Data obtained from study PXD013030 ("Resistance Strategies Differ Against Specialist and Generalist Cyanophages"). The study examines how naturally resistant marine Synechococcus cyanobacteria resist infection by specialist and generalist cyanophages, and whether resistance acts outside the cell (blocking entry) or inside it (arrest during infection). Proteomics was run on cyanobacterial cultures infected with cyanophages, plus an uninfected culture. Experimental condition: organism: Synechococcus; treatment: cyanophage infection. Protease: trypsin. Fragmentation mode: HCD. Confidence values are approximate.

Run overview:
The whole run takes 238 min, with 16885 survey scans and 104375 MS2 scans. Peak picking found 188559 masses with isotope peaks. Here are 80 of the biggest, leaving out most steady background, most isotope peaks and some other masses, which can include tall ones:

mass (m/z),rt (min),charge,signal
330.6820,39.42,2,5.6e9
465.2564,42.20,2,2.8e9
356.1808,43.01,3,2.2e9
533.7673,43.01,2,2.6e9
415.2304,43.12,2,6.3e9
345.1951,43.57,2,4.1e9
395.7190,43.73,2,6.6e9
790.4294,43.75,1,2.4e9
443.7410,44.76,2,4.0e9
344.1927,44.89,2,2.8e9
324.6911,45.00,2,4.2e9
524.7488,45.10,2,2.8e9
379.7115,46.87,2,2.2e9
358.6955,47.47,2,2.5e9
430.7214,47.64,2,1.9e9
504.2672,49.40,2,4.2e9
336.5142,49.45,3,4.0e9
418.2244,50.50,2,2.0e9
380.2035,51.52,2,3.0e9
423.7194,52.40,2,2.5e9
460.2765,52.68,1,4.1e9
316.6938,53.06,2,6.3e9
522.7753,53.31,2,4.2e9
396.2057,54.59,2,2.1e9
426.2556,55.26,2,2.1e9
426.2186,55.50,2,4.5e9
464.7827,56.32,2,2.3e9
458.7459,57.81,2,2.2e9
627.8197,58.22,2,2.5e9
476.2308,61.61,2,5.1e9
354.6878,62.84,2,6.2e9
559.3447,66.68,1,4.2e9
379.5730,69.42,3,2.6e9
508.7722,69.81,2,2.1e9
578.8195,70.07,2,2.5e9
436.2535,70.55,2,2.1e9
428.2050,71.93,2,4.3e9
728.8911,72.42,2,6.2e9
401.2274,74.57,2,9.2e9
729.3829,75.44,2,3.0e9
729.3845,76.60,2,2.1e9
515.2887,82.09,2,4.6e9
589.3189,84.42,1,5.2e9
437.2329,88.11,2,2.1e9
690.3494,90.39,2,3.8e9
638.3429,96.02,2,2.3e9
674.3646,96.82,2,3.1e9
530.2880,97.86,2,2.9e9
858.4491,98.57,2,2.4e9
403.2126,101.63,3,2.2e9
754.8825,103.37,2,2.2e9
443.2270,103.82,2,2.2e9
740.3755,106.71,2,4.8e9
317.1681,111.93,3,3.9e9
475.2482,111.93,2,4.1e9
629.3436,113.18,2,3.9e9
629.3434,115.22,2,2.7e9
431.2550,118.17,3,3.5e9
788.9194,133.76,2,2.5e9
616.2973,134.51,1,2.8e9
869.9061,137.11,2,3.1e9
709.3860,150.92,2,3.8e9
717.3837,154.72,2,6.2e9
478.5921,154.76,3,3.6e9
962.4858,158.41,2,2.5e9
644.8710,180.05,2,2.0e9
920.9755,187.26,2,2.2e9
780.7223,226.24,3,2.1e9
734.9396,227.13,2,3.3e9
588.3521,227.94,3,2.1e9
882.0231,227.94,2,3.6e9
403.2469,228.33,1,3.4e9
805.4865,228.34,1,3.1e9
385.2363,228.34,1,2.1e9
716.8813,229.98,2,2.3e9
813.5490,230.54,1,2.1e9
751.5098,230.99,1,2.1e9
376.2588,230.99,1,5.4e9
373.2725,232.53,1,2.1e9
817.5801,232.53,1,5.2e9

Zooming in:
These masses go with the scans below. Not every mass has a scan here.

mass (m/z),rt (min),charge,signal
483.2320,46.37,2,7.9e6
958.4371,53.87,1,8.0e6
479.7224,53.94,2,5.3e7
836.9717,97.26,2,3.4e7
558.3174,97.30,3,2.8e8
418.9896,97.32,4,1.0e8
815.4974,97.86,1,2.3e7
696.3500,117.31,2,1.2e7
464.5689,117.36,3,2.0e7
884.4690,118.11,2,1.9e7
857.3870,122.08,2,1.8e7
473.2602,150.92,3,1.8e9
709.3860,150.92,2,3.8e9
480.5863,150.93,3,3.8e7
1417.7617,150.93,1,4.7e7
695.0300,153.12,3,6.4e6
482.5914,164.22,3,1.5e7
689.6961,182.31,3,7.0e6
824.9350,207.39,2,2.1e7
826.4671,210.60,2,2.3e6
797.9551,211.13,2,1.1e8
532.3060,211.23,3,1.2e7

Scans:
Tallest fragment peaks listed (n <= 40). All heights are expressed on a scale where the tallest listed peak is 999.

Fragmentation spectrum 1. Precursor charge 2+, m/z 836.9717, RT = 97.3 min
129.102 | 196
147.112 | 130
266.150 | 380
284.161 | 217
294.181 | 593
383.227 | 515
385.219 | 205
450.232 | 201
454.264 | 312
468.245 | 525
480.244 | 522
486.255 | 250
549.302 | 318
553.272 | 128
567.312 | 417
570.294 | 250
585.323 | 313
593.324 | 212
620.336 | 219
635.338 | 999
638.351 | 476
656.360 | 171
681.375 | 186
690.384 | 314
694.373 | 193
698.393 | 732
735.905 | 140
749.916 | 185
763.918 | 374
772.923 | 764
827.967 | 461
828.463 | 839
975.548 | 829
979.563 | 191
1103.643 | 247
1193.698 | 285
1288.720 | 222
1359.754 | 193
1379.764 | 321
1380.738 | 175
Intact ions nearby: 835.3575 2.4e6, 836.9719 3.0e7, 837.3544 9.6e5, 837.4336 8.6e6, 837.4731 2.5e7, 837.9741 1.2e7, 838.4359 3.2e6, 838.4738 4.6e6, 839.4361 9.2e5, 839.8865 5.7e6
Call: KGQAGQKPALTIGEFK
Confidence: confident, 99%
Competing matches: none
Peak labels: {"129.102": "y1-H2O", "147.112": "y1", "294.181": "y2", "383.227": "internal PALT", "385.219": "b4", "480.244": "y4", "553.272": "b6-NH3", "570.294": "b6", "593.324": "y5", "690.384": "b14++", "694.373": "y6", "698.393": "b7", "735.905": "y14-NH3++", "763.918": "b15++", "772.923": "y15++", "827.967": "precursor-H2O++", "828.463": "precursor-NH3++", "975.548": "y9", "979.563": "b10", "1103.643": "y10", "1193.698": "b12", "1288.720": "y12", "1359.754": "y13", "1379.764": "b14"}

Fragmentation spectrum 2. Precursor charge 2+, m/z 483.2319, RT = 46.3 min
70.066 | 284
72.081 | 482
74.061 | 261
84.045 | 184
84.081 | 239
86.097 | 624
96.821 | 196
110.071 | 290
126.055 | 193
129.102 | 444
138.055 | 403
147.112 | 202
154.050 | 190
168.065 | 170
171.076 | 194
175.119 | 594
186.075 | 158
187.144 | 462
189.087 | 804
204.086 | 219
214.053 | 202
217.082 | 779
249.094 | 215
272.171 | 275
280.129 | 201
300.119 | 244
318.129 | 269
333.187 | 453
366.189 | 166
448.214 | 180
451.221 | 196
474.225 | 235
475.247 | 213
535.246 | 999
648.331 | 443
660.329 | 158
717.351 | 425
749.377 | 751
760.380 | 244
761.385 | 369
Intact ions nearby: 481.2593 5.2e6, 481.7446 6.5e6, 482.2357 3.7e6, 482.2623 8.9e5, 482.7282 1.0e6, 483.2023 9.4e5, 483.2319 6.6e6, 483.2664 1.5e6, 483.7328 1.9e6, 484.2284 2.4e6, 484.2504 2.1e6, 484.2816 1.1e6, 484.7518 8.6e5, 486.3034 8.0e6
Call: SETLSDGTR
Confidence: confident, 99%
Competing matches: none
Peak labels: {"74.061": "immonium T", "84.045": "immonium E-H2O", "86.097": "immonium L/I", "175.119": "y1", "189.087": "a2", "217.082": "b2", "300.119": "b3-H2O", "318.129": "b3", "333.187": "y3", "366.189": "y7-H2O++", "448.214": "y4", "474.225": "precursor-H2O++", "535.246": "y5", "648.331": "y6", "749.377": "y7"}

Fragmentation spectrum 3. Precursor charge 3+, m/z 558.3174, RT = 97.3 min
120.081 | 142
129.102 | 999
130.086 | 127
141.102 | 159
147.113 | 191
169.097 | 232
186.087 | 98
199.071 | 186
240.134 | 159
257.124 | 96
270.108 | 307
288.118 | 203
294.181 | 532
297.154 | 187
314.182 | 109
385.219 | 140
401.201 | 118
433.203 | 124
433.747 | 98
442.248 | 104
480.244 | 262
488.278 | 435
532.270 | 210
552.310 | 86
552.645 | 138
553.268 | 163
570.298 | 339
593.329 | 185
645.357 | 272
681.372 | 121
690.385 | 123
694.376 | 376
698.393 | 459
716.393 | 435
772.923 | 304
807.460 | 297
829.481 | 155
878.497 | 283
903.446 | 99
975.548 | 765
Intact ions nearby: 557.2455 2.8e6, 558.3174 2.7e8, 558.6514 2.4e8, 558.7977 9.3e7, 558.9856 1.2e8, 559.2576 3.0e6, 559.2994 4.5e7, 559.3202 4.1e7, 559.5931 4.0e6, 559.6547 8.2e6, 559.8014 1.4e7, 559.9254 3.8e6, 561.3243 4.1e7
The same neutral mass as scan 1, at another charge and at about the same time. Recurring here: scan 1's b14++, y1, y2, y4, y5, y6, y9 and y15++.
Call: KGQAGQKPALTIGEFK
Confidence: confident, 99%
Competing matches: none
Peak labels: {"120.081": "immonium F", "129.102": "y1-H2O", "130.086": "y1-NH3", "147.113": "y1", "169.097": "b2-NH3", "186.087": "internal GQ", "257.124": "internal GQA", "294.181": "y2", "297.154": "b3-NH3", "314.182": "b3", "385.219": "b4", "401.201": "internal TIGE", "433.747": "b9++", "480.244": "y4", "488.278": "y9++", "552.310": "precursor-H2O+++", "552.645": "precursor-NH3+++", "553.268": "b6-NH3", "570.298": "b6", "593.329": "y5", "681.372": "b7-NH3", "690.385": "b14++", "694.376": "y6", "698.393": "b7", "772.923": "y15++", "807.460": "y7", "878.497": "y8", "975.548": "y9"}

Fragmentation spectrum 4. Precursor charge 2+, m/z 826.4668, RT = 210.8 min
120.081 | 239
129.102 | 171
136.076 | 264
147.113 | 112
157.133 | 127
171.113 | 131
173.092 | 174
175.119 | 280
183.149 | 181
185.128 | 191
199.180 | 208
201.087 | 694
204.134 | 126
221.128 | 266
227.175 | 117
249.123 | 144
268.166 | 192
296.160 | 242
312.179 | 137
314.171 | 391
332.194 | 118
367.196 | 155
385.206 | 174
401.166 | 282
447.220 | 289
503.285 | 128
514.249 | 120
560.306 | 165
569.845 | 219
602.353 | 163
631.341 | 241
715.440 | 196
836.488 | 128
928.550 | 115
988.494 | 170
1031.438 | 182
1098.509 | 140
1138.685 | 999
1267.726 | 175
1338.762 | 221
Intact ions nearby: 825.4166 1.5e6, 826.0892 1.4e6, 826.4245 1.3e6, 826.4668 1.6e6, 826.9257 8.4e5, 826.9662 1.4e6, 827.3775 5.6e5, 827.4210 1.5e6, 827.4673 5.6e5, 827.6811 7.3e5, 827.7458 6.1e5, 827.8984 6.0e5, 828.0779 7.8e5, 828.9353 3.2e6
Call: EAIAEPLNVIVE[Carbamidomethyl]AVK
Confidence: likely, 70%
Competing matches: none of these [unlikely, 30%]
Peak labels: {"129.102": "y1-H2O", "147.113": "y1", "157.133": "internal AI-CO", "171.113": "internal AV", "173.092": "a2", "185.128": "internal AI", "201.087": "b2", "296.160": "b3-H2O", "314.171": "b3", "367.196": "b4-H2O", "385.206": "b4", "503.285": "y4", "514.249": "b5", "569.845": "y10++", "602.353": "y5", "715.440": "y6", "928.550": "y8", "1138.685": "y10", "1267.726": "y11", "1338.762": "y12"}

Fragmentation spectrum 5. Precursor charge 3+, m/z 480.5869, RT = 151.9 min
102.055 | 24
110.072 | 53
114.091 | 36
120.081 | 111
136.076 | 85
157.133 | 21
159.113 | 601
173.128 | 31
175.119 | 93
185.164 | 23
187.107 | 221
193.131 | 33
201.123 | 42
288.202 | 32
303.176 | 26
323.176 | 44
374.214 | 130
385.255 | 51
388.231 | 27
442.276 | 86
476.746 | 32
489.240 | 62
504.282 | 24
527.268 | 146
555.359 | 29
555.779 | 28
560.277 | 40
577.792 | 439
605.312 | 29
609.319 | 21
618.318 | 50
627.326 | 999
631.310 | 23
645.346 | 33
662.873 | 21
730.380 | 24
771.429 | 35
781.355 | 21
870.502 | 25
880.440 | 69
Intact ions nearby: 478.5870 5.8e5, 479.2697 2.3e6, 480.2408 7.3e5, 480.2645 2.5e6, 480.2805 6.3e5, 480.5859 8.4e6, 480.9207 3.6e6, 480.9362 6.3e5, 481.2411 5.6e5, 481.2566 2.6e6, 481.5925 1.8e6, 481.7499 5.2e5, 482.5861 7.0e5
Call: no confident match

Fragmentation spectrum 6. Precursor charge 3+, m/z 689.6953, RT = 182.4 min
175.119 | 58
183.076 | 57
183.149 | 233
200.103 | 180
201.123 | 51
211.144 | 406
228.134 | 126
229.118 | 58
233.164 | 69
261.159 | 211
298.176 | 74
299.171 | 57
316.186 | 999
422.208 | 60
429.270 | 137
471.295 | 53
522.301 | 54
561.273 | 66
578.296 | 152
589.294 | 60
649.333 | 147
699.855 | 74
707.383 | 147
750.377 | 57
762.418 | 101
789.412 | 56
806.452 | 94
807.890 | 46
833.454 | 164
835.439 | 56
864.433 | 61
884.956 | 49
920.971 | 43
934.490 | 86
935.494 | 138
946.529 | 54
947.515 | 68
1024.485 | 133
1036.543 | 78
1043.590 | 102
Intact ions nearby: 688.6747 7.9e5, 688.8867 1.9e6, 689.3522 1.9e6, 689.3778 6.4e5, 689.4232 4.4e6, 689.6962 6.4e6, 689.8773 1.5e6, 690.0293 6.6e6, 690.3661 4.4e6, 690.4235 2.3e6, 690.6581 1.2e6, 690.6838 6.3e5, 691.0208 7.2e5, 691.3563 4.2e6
Call: AQVVTC[Carbamidomethyl]HDLPIALAGVMGSK
Confidence: confident, 99%
Competing matches: none
Peak labels: {"183.076": "b2-NH3", "200.103": "b2", "228.134": "internal AGV", "299.171": "b3", "422.208": "y4", "522.301": "y11++", "561.273": "b10++", "578.296": "y6", "649.333": "y7", "762.418": "y8", "833.454": "y9", "884.956": "y17++", "934.490": "y18++", "946.529": "y10", "1024.485": "b9", "1043.590": "y11"}
Another precursor seems to contribute: LDLTEVGQLSFR (2+), giving y1 175.119, b2 229.118, y6 707.383, y7 806.452, y8 935.494, y9 1036.543

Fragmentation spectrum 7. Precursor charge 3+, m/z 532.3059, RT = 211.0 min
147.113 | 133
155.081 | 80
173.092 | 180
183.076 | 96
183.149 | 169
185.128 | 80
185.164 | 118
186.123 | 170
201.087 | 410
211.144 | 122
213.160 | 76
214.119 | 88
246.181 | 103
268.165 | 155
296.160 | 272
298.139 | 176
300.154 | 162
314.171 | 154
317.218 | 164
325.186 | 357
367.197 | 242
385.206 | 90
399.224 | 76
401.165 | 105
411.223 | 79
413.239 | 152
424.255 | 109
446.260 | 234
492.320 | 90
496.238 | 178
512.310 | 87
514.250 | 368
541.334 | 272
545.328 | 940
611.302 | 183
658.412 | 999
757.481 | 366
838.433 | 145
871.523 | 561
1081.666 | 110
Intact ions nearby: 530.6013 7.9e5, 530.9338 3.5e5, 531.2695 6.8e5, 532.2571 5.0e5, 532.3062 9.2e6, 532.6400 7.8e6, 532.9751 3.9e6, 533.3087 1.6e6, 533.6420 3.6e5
Call: EAIAEPLNVIVEAVK
Confidence: confident, 99%
Competing matches: none
Peak labels: {"147.113": "y1", "173.092": "a2", "183.076": "b2-H2O", "183.149": "internal PL-CO", "185.128": "internal AI", "185.164": "internal VI-CO", "186.123": "internal NV-CO", "201.087": "b2", "211.144": "internal PL", "213.160": "internal VI", "214.119": "internal NV", "246.181": "y2", "296.160": "b3-H2O", "298.139": "internal AEP", "300.154": "internal VEA", "314.171": "b3", "317.218": "y3", "325.186": "internal PLN", "367.197": "b4-H2O", "385.206": "b4", "399.224": "internal VEAV", "411.223": "internal IAEP", "413.239": "internal IVEA", "424.255": "internal PLNV", "446.260": "y4", "496.238": "b5-H2O", "514.250": "b5", "541.334": "y10++", "545.328": "y5", "611.302": "b6", "658.412": "y6", "757.481": "y7", "838.433": "b8", "871.523": "y8", "1081.666": "y10"}

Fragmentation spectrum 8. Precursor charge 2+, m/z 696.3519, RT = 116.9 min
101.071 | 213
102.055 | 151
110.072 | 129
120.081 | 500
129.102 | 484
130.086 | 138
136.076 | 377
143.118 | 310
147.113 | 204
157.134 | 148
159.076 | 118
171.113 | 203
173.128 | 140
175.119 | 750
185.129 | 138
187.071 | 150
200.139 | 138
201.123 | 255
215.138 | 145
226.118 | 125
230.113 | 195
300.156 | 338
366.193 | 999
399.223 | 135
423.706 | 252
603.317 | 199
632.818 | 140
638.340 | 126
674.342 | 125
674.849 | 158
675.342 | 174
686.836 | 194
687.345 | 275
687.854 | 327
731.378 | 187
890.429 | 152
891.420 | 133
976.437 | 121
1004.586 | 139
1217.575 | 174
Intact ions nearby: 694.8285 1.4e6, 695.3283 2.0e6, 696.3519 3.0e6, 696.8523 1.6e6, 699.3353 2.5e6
Call: GEIVFN[Deamidated]GDRLDR
Confidence: confident, 99%
Competing matches: none
Peak labels: {"102.055": "immonium E", "120.081": "immonium F", "159.076": "a2", "175.119": "y1", "187.071": "b2", "300.156": "b3", "366.193": "y6++", "399.223": "b4", "423.706": "y7++", "603.317": "y10++", "687.345": "precursor-H2O++", "731.378": "y6", "1217.575": "b11"}

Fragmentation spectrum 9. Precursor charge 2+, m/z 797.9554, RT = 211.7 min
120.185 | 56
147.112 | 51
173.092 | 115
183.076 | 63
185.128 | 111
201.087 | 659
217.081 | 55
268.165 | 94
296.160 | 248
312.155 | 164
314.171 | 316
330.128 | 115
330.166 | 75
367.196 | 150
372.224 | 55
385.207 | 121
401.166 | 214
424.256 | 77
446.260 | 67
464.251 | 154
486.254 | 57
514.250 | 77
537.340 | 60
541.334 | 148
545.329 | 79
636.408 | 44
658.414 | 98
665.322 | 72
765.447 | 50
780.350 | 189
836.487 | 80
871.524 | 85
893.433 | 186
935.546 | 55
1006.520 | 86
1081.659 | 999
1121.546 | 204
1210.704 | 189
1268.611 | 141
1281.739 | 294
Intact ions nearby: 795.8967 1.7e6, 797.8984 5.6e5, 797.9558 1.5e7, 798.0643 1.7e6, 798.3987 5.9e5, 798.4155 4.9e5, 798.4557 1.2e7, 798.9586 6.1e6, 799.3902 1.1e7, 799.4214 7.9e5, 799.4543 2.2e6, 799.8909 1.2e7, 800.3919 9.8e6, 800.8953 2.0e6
Same neutral mass as scan 7, in a different charge state. Recurring here: that scan's b5, y1, y4, y5, y6, y8, y10 and y10++.
Call: EAIAEPLNVIVEAVK
Confidence: confident, 99%
Competing matches: none
Peak labels: {"147.112": "y1", "173.092": "a2", "183.076": "b2-H2O", "185.128": "internal AI", "201.087": "b2", "296.160": "b3-H2O", "314.171": "b3", "367.196": "b4-H2O", "385.207": "b4", "424.256": "internal PLNV", "446.260": "y4", "486.254": "a5", "514.250": "b5", "537.340": "internal PLNVI", "541.334": "y10++", "545.329": "y5", "636.408": "internal PLNVIV", "658.414": "y6", "871.524": "y8", "1081.659": "y10", "1210.704": "y11", "1281.739": "y12"}

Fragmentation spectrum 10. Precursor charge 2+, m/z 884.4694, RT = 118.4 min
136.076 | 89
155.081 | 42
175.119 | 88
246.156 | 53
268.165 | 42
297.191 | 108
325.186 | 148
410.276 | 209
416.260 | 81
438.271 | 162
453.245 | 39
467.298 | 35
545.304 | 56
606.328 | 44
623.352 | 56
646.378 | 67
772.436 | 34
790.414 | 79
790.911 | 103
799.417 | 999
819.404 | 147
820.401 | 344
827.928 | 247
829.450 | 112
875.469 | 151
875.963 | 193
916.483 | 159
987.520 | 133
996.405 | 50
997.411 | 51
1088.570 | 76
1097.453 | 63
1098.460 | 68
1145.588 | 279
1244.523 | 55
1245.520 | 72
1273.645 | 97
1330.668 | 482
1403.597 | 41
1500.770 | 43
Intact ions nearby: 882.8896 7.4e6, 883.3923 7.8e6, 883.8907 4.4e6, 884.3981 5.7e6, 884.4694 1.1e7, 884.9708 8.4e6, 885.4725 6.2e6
Call: IGPGIGQGTASGGAVEGIAR
Confidence: confident, 99%
Competing matches: none
Peak labels: {"155.081": "internal GP", "175.119": "y1", "246.156": "y2", "268.165": "b3", "297.191": "a4", "325.186": "b4", "410.276": "a5", "416.260": "y4", "438.271": "b5", "453.245": "internal PGIGQ", "545.304": "y5", "606.328": "b7-NH3", "623.352": "b7", "772.436": "y8", "790.414": "y18-H2O++", "790.911": "y18-NH3++", "799.417": "y18++", "827.928": "y19++", "829.450": "y9", "875.469": "precursor-H2O++", "875.963": "precursor-NH3++", "916.483": "y10", "987.520": "y11", "1088.570": "y12", "1145.588": "y13", "1273.645": "y14", "1330.668": "y15", "1500.770": "y17"}

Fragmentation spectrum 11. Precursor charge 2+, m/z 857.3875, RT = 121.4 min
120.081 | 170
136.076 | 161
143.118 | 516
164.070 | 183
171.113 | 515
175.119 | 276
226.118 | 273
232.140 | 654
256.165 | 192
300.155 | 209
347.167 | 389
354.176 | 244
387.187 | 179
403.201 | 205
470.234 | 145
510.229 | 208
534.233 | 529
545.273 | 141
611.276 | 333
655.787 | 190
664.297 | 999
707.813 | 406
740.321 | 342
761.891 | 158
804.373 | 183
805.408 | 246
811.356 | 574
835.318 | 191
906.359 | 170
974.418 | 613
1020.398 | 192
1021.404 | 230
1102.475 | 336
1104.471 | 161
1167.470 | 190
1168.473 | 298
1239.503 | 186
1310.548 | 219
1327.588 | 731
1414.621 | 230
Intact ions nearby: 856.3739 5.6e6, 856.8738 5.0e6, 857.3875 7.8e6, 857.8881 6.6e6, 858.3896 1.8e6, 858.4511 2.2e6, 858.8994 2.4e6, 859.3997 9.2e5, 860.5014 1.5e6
Call: no peptide assigned
Several fragments fit a peptide of similar m/z: AALM[Oxidation]AAFNAADDPM[Oxidation]DR (2+), giving y1 175.119, b3 256.165, b4 403.201, y4 534.233, b6 545.273, y8 906.359, y10 1167.470

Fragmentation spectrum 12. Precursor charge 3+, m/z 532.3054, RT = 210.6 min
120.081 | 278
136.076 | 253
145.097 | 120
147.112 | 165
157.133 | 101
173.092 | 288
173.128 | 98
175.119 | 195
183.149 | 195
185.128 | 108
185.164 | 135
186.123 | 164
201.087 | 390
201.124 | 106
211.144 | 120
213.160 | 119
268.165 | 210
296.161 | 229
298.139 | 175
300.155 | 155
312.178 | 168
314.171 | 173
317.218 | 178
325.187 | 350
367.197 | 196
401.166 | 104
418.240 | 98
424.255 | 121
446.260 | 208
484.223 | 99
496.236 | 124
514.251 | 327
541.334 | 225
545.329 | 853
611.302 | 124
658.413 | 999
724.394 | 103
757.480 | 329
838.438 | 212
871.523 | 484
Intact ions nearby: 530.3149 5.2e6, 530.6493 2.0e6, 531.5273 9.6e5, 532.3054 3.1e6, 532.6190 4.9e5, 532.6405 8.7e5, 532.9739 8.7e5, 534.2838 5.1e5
The same precursor as scan 7 and at about the same time. Recurring here: scan 7's y1, y3, y4, y5, y6, y7, y8 and y10++.
Call: EAIAEPLNVIVEAVK
Confidence: confident, 99%
Competing matches: none
Peak labels: {"147.112": "y1", "157.133": "internal AI-CO", "173.092": "a2", "183.149": "internal PL-CO", "185.128": "internal AI", "185.164": "internal VI-CO", "201.087": "b2", "211.144": "internal PL", "213.160": "internal VI", "296.161": "b3-H2O", "298.139": "internal AEP", "300.155": "internal VEA", "314.171": "b3", "317.218": "y3", "325.187": "internal PLN", "367.197": "b4-H2O", "424.255": "internal PLNV", "446.260": "y4", "496.236": "b5-H2O", "514.251": "b5", "541.334": "y10++", "545.329": "y5", "611.302": "b6", "658.413": "y6", "724.394": "b7", "757.480": "y7", "871.523": "y8"}

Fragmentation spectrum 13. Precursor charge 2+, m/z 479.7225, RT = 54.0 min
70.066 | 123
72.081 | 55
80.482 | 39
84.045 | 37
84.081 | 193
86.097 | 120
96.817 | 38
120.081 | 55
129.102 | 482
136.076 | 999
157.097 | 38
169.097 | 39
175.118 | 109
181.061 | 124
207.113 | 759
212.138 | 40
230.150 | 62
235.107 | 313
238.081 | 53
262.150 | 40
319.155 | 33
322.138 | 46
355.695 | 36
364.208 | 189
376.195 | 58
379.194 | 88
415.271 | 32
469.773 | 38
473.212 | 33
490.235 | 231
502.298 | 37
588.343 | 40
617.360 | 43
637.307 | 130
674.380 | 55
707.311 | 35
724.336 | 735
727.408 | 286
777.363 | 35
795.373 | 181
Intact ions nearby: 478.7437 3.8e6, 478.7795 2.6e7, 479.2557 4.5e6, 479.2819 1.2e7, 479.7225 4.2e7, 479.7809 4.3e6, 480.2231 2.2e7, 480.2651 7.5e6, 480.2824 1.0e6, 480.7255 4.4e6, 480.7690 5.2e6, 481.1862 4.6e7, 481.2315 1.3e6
Call: YASFNNSR
Confidence: confident, 99%
Competing matches: none
Peak labels: {"120.081": "immonium F", "136.076": "immonium Y", "175.118": "y1", "207.113": "a2", "235.107": "b2", "262.150": "y2", "319.155": "y5++", "322.138": "b3", "376.195": "y3", "473.212": "y4-NH3", "490.235": "y4", "637.307": "y5", "707.311": "y6-NH3", "724.336": "y6", "777.363": "y7-H2O", "795.373": "y7"}

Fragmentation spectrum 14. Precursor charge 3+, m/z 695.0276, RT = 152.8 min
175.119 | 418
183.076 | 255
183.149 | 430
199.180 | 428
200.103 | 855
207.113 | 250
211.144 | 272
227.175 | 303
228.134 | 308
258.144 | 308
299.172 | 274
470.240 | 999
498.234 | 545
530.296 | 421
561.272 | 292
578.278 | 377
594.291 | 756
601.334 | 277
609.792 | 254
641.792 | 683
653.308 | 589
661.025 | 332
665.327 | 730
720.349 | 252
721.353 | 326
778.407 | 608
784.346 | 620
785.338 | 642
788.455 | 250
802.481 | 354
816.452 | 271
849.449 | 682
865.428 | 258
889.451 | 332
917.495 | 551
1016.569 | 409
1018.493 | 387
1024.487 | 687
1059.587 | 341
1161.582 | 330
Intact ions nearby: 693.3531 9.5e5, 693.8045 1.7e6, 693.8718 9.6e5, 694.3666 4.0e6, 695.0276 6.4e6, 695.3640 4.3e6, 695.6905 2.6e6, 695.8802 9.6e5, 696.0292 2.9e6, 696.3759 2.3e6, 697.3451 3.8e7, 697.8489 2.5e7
Against scan 6, this peptide measures about 16.00 Da heavier. Shared peaks include scan 6's b2, b3, b9 and b10++. Moved by the same mass: that scan's y6 to 594.291, y7 to 665.327, y8 to 778.407, y9 to 849.449, y11 to 1059.587.
Call: AQVVTC[Carbamidomethyl]HDLPIALAGVM[Oxidation]GSK
Confidence: probable, 90%
Competing matches: none
Peak labels: {"183.076": "b2-NH3", "200.103": "b2", "228.134": "internal AGV", "299.172": "b3", "530.296": "y11++", "561.272": "b10++", "594.291": "y6", "665.327": "y7", "778.407": "y8", "849.449": "y9", "1024.487": "b9", "1059.587": "y11"}

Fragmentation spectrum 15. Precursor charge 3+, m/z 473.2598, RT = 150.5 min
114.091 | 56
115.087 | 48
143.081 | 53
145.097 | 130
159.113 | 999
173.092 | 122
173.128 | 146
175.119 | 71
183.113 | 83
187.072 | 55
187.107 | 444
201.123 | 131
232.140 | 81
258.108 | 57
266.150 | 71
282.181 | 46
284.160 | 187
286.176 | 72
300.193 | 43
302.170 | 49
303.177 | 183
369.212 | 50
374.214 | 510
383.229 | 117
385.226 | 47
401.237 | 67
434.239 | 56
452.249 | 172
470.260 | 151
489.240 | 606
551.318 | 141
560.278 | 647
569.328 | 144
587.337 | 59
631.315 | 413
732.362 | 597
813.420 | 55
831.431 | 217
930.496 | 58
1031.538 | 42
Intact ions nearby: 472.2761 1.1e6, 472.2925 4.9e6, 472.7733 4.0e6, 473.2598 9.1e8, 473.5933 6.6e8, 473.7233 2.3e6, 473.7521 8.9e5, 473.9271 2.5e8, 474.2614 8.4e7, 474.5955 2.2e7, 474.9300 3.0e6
Call: SVVTTVVTAADAAGR
Confidence: confident, 99%
Competing matches: none
Peak labels: {"115.087": "internal AA-CO", "143.081": "internal AA", "145.097": "internal TA-CO", "159.113": "a2", "173.092": "internal TA", "173.128": "internal VT-CO", "175.119": "y1", "183.113": "internal VT-H2O", "187.072": "internal AD", "187.107": "b2", "201.123": "internal VT", "232.140": "y2", "258.108": "internal AAD", "282.181": "internal VVT-H2O", "284.160": "internal VTT-H2O", "286.176": "b3", "300.193": "internal VVT", "302.170": "internal VTT", "303.177": "y3", "369.212": "b4-H2O", "374.214": "y4", "401.237": "internal VVTT", "470.260": "b5-H2O", "489.240": "y5", "560.278": "y6", "569.328": "b6-H2O", "587.337": "b6", "631.315": "y7", "732.362": "y8", "813.420": "y9-H2O", "831.431": "y9", "930.496": "y10", "1031.538": "y11"}

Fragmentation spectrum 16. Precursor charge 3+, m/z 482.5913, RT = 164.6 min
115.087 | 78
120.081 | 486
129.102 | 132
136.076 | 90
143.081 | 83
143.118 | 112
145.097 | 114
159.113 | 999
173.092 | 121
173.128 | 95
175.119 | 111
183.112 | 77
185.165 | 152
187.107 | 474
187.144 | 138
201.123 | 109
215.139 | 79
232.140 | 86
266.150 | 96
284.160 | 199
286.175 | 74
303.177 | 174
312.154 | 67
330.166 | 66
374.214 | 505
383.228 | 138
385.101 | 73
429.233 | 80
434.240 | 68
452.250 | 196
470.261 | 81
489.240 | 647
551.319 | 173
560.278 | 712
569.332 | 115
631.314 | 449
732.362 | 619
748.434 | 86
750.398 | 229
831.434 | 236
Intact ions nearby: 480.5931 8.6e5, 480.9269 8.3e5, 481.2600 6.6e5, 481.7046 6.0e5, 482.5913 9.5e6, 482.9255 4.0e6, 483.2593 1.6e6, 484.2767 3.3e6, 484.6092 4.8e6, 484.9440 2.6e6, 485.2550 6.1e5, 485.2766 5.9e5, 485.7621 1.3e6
Call: SVVTT[Formyl]VVTAADAAGR
Confidence: possible, 40%
Competing matches: SVVT[Formyl]TVVTAADAAGR [possible, 40%]; none of these [unlikely, 20%]
Too few site-determining ions to place the modification firmly.
Peak labels for the leading candidate: {"115.087": "internal AA-CO", "143.081": "internal AA", "145.097": "internal TA-CO", "159.113": "a2", "173.092": "internal TA", "173.128": "internal VT-CO", "175.119": "y1", "183.112": "internal VT-H2O", "187.107": "b2", "201.123": "internal VT", "232.140": "y2", "286.175": "b3", "303.177": "y3", "312.154": "internal VTT[Formyl]-H2O", "330.166": "internal VTT[Formyl]", "374.214": "y4", "429.233": "internal VVTT[Formyl]", "489.240": "y5", "560.278": "y6", "631.314": "y7", "732.362": "y8", "831.434": "y9"}

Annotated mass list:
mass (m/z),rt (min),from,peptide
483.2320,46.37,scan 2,SETLSDGTR
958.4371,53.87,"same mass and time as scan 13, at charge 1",YASFNNSR
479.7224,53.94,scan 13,YASFNNSR
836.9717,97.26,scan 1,KGQAGQKPALTIGEFK
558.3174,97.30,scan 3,KGQAGQKPALTIGEFK
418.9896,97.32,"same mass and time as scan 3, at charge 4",KGQAGQKPALTIGEFK
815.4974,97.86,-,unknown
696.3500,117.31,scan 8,GEIVFN[Deamidated]GDRLDR
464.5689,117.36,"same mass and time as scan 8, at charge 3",GEIVFN[Deamidated]GDRLDR
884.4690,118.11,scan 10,IGPGIGQGTASGGAVEGIAR
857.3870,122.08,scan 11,unknown
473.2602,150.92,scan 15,SVVTTVVTAADAAGR
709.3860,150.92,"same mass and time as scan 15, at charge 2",SVVTTVVTAADAAGR
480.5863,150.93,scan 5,unknown
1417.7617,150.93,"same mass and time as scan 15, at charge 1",SVVTTVVTAADAAGR
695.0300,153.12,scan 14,AQVVTC[Carbamidomethyl]HDLPIALAGVM[Oxidation]GSK
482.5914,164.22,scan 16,SVVTT[Formyl]VVTAADAAGR (only a guess)
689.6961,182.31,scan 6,AQVVTC[Carbamidomethyl]HDLPIALAGVMGSK
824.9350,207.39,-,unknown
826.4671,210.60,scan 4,EAIAEPLNVIVE[Carbamidomethyl]AVK (uncertain)
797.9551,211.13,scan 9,EAIAEPLNVIVEAVK
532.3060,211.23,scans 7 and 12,EAIAEPLNVIVEAVK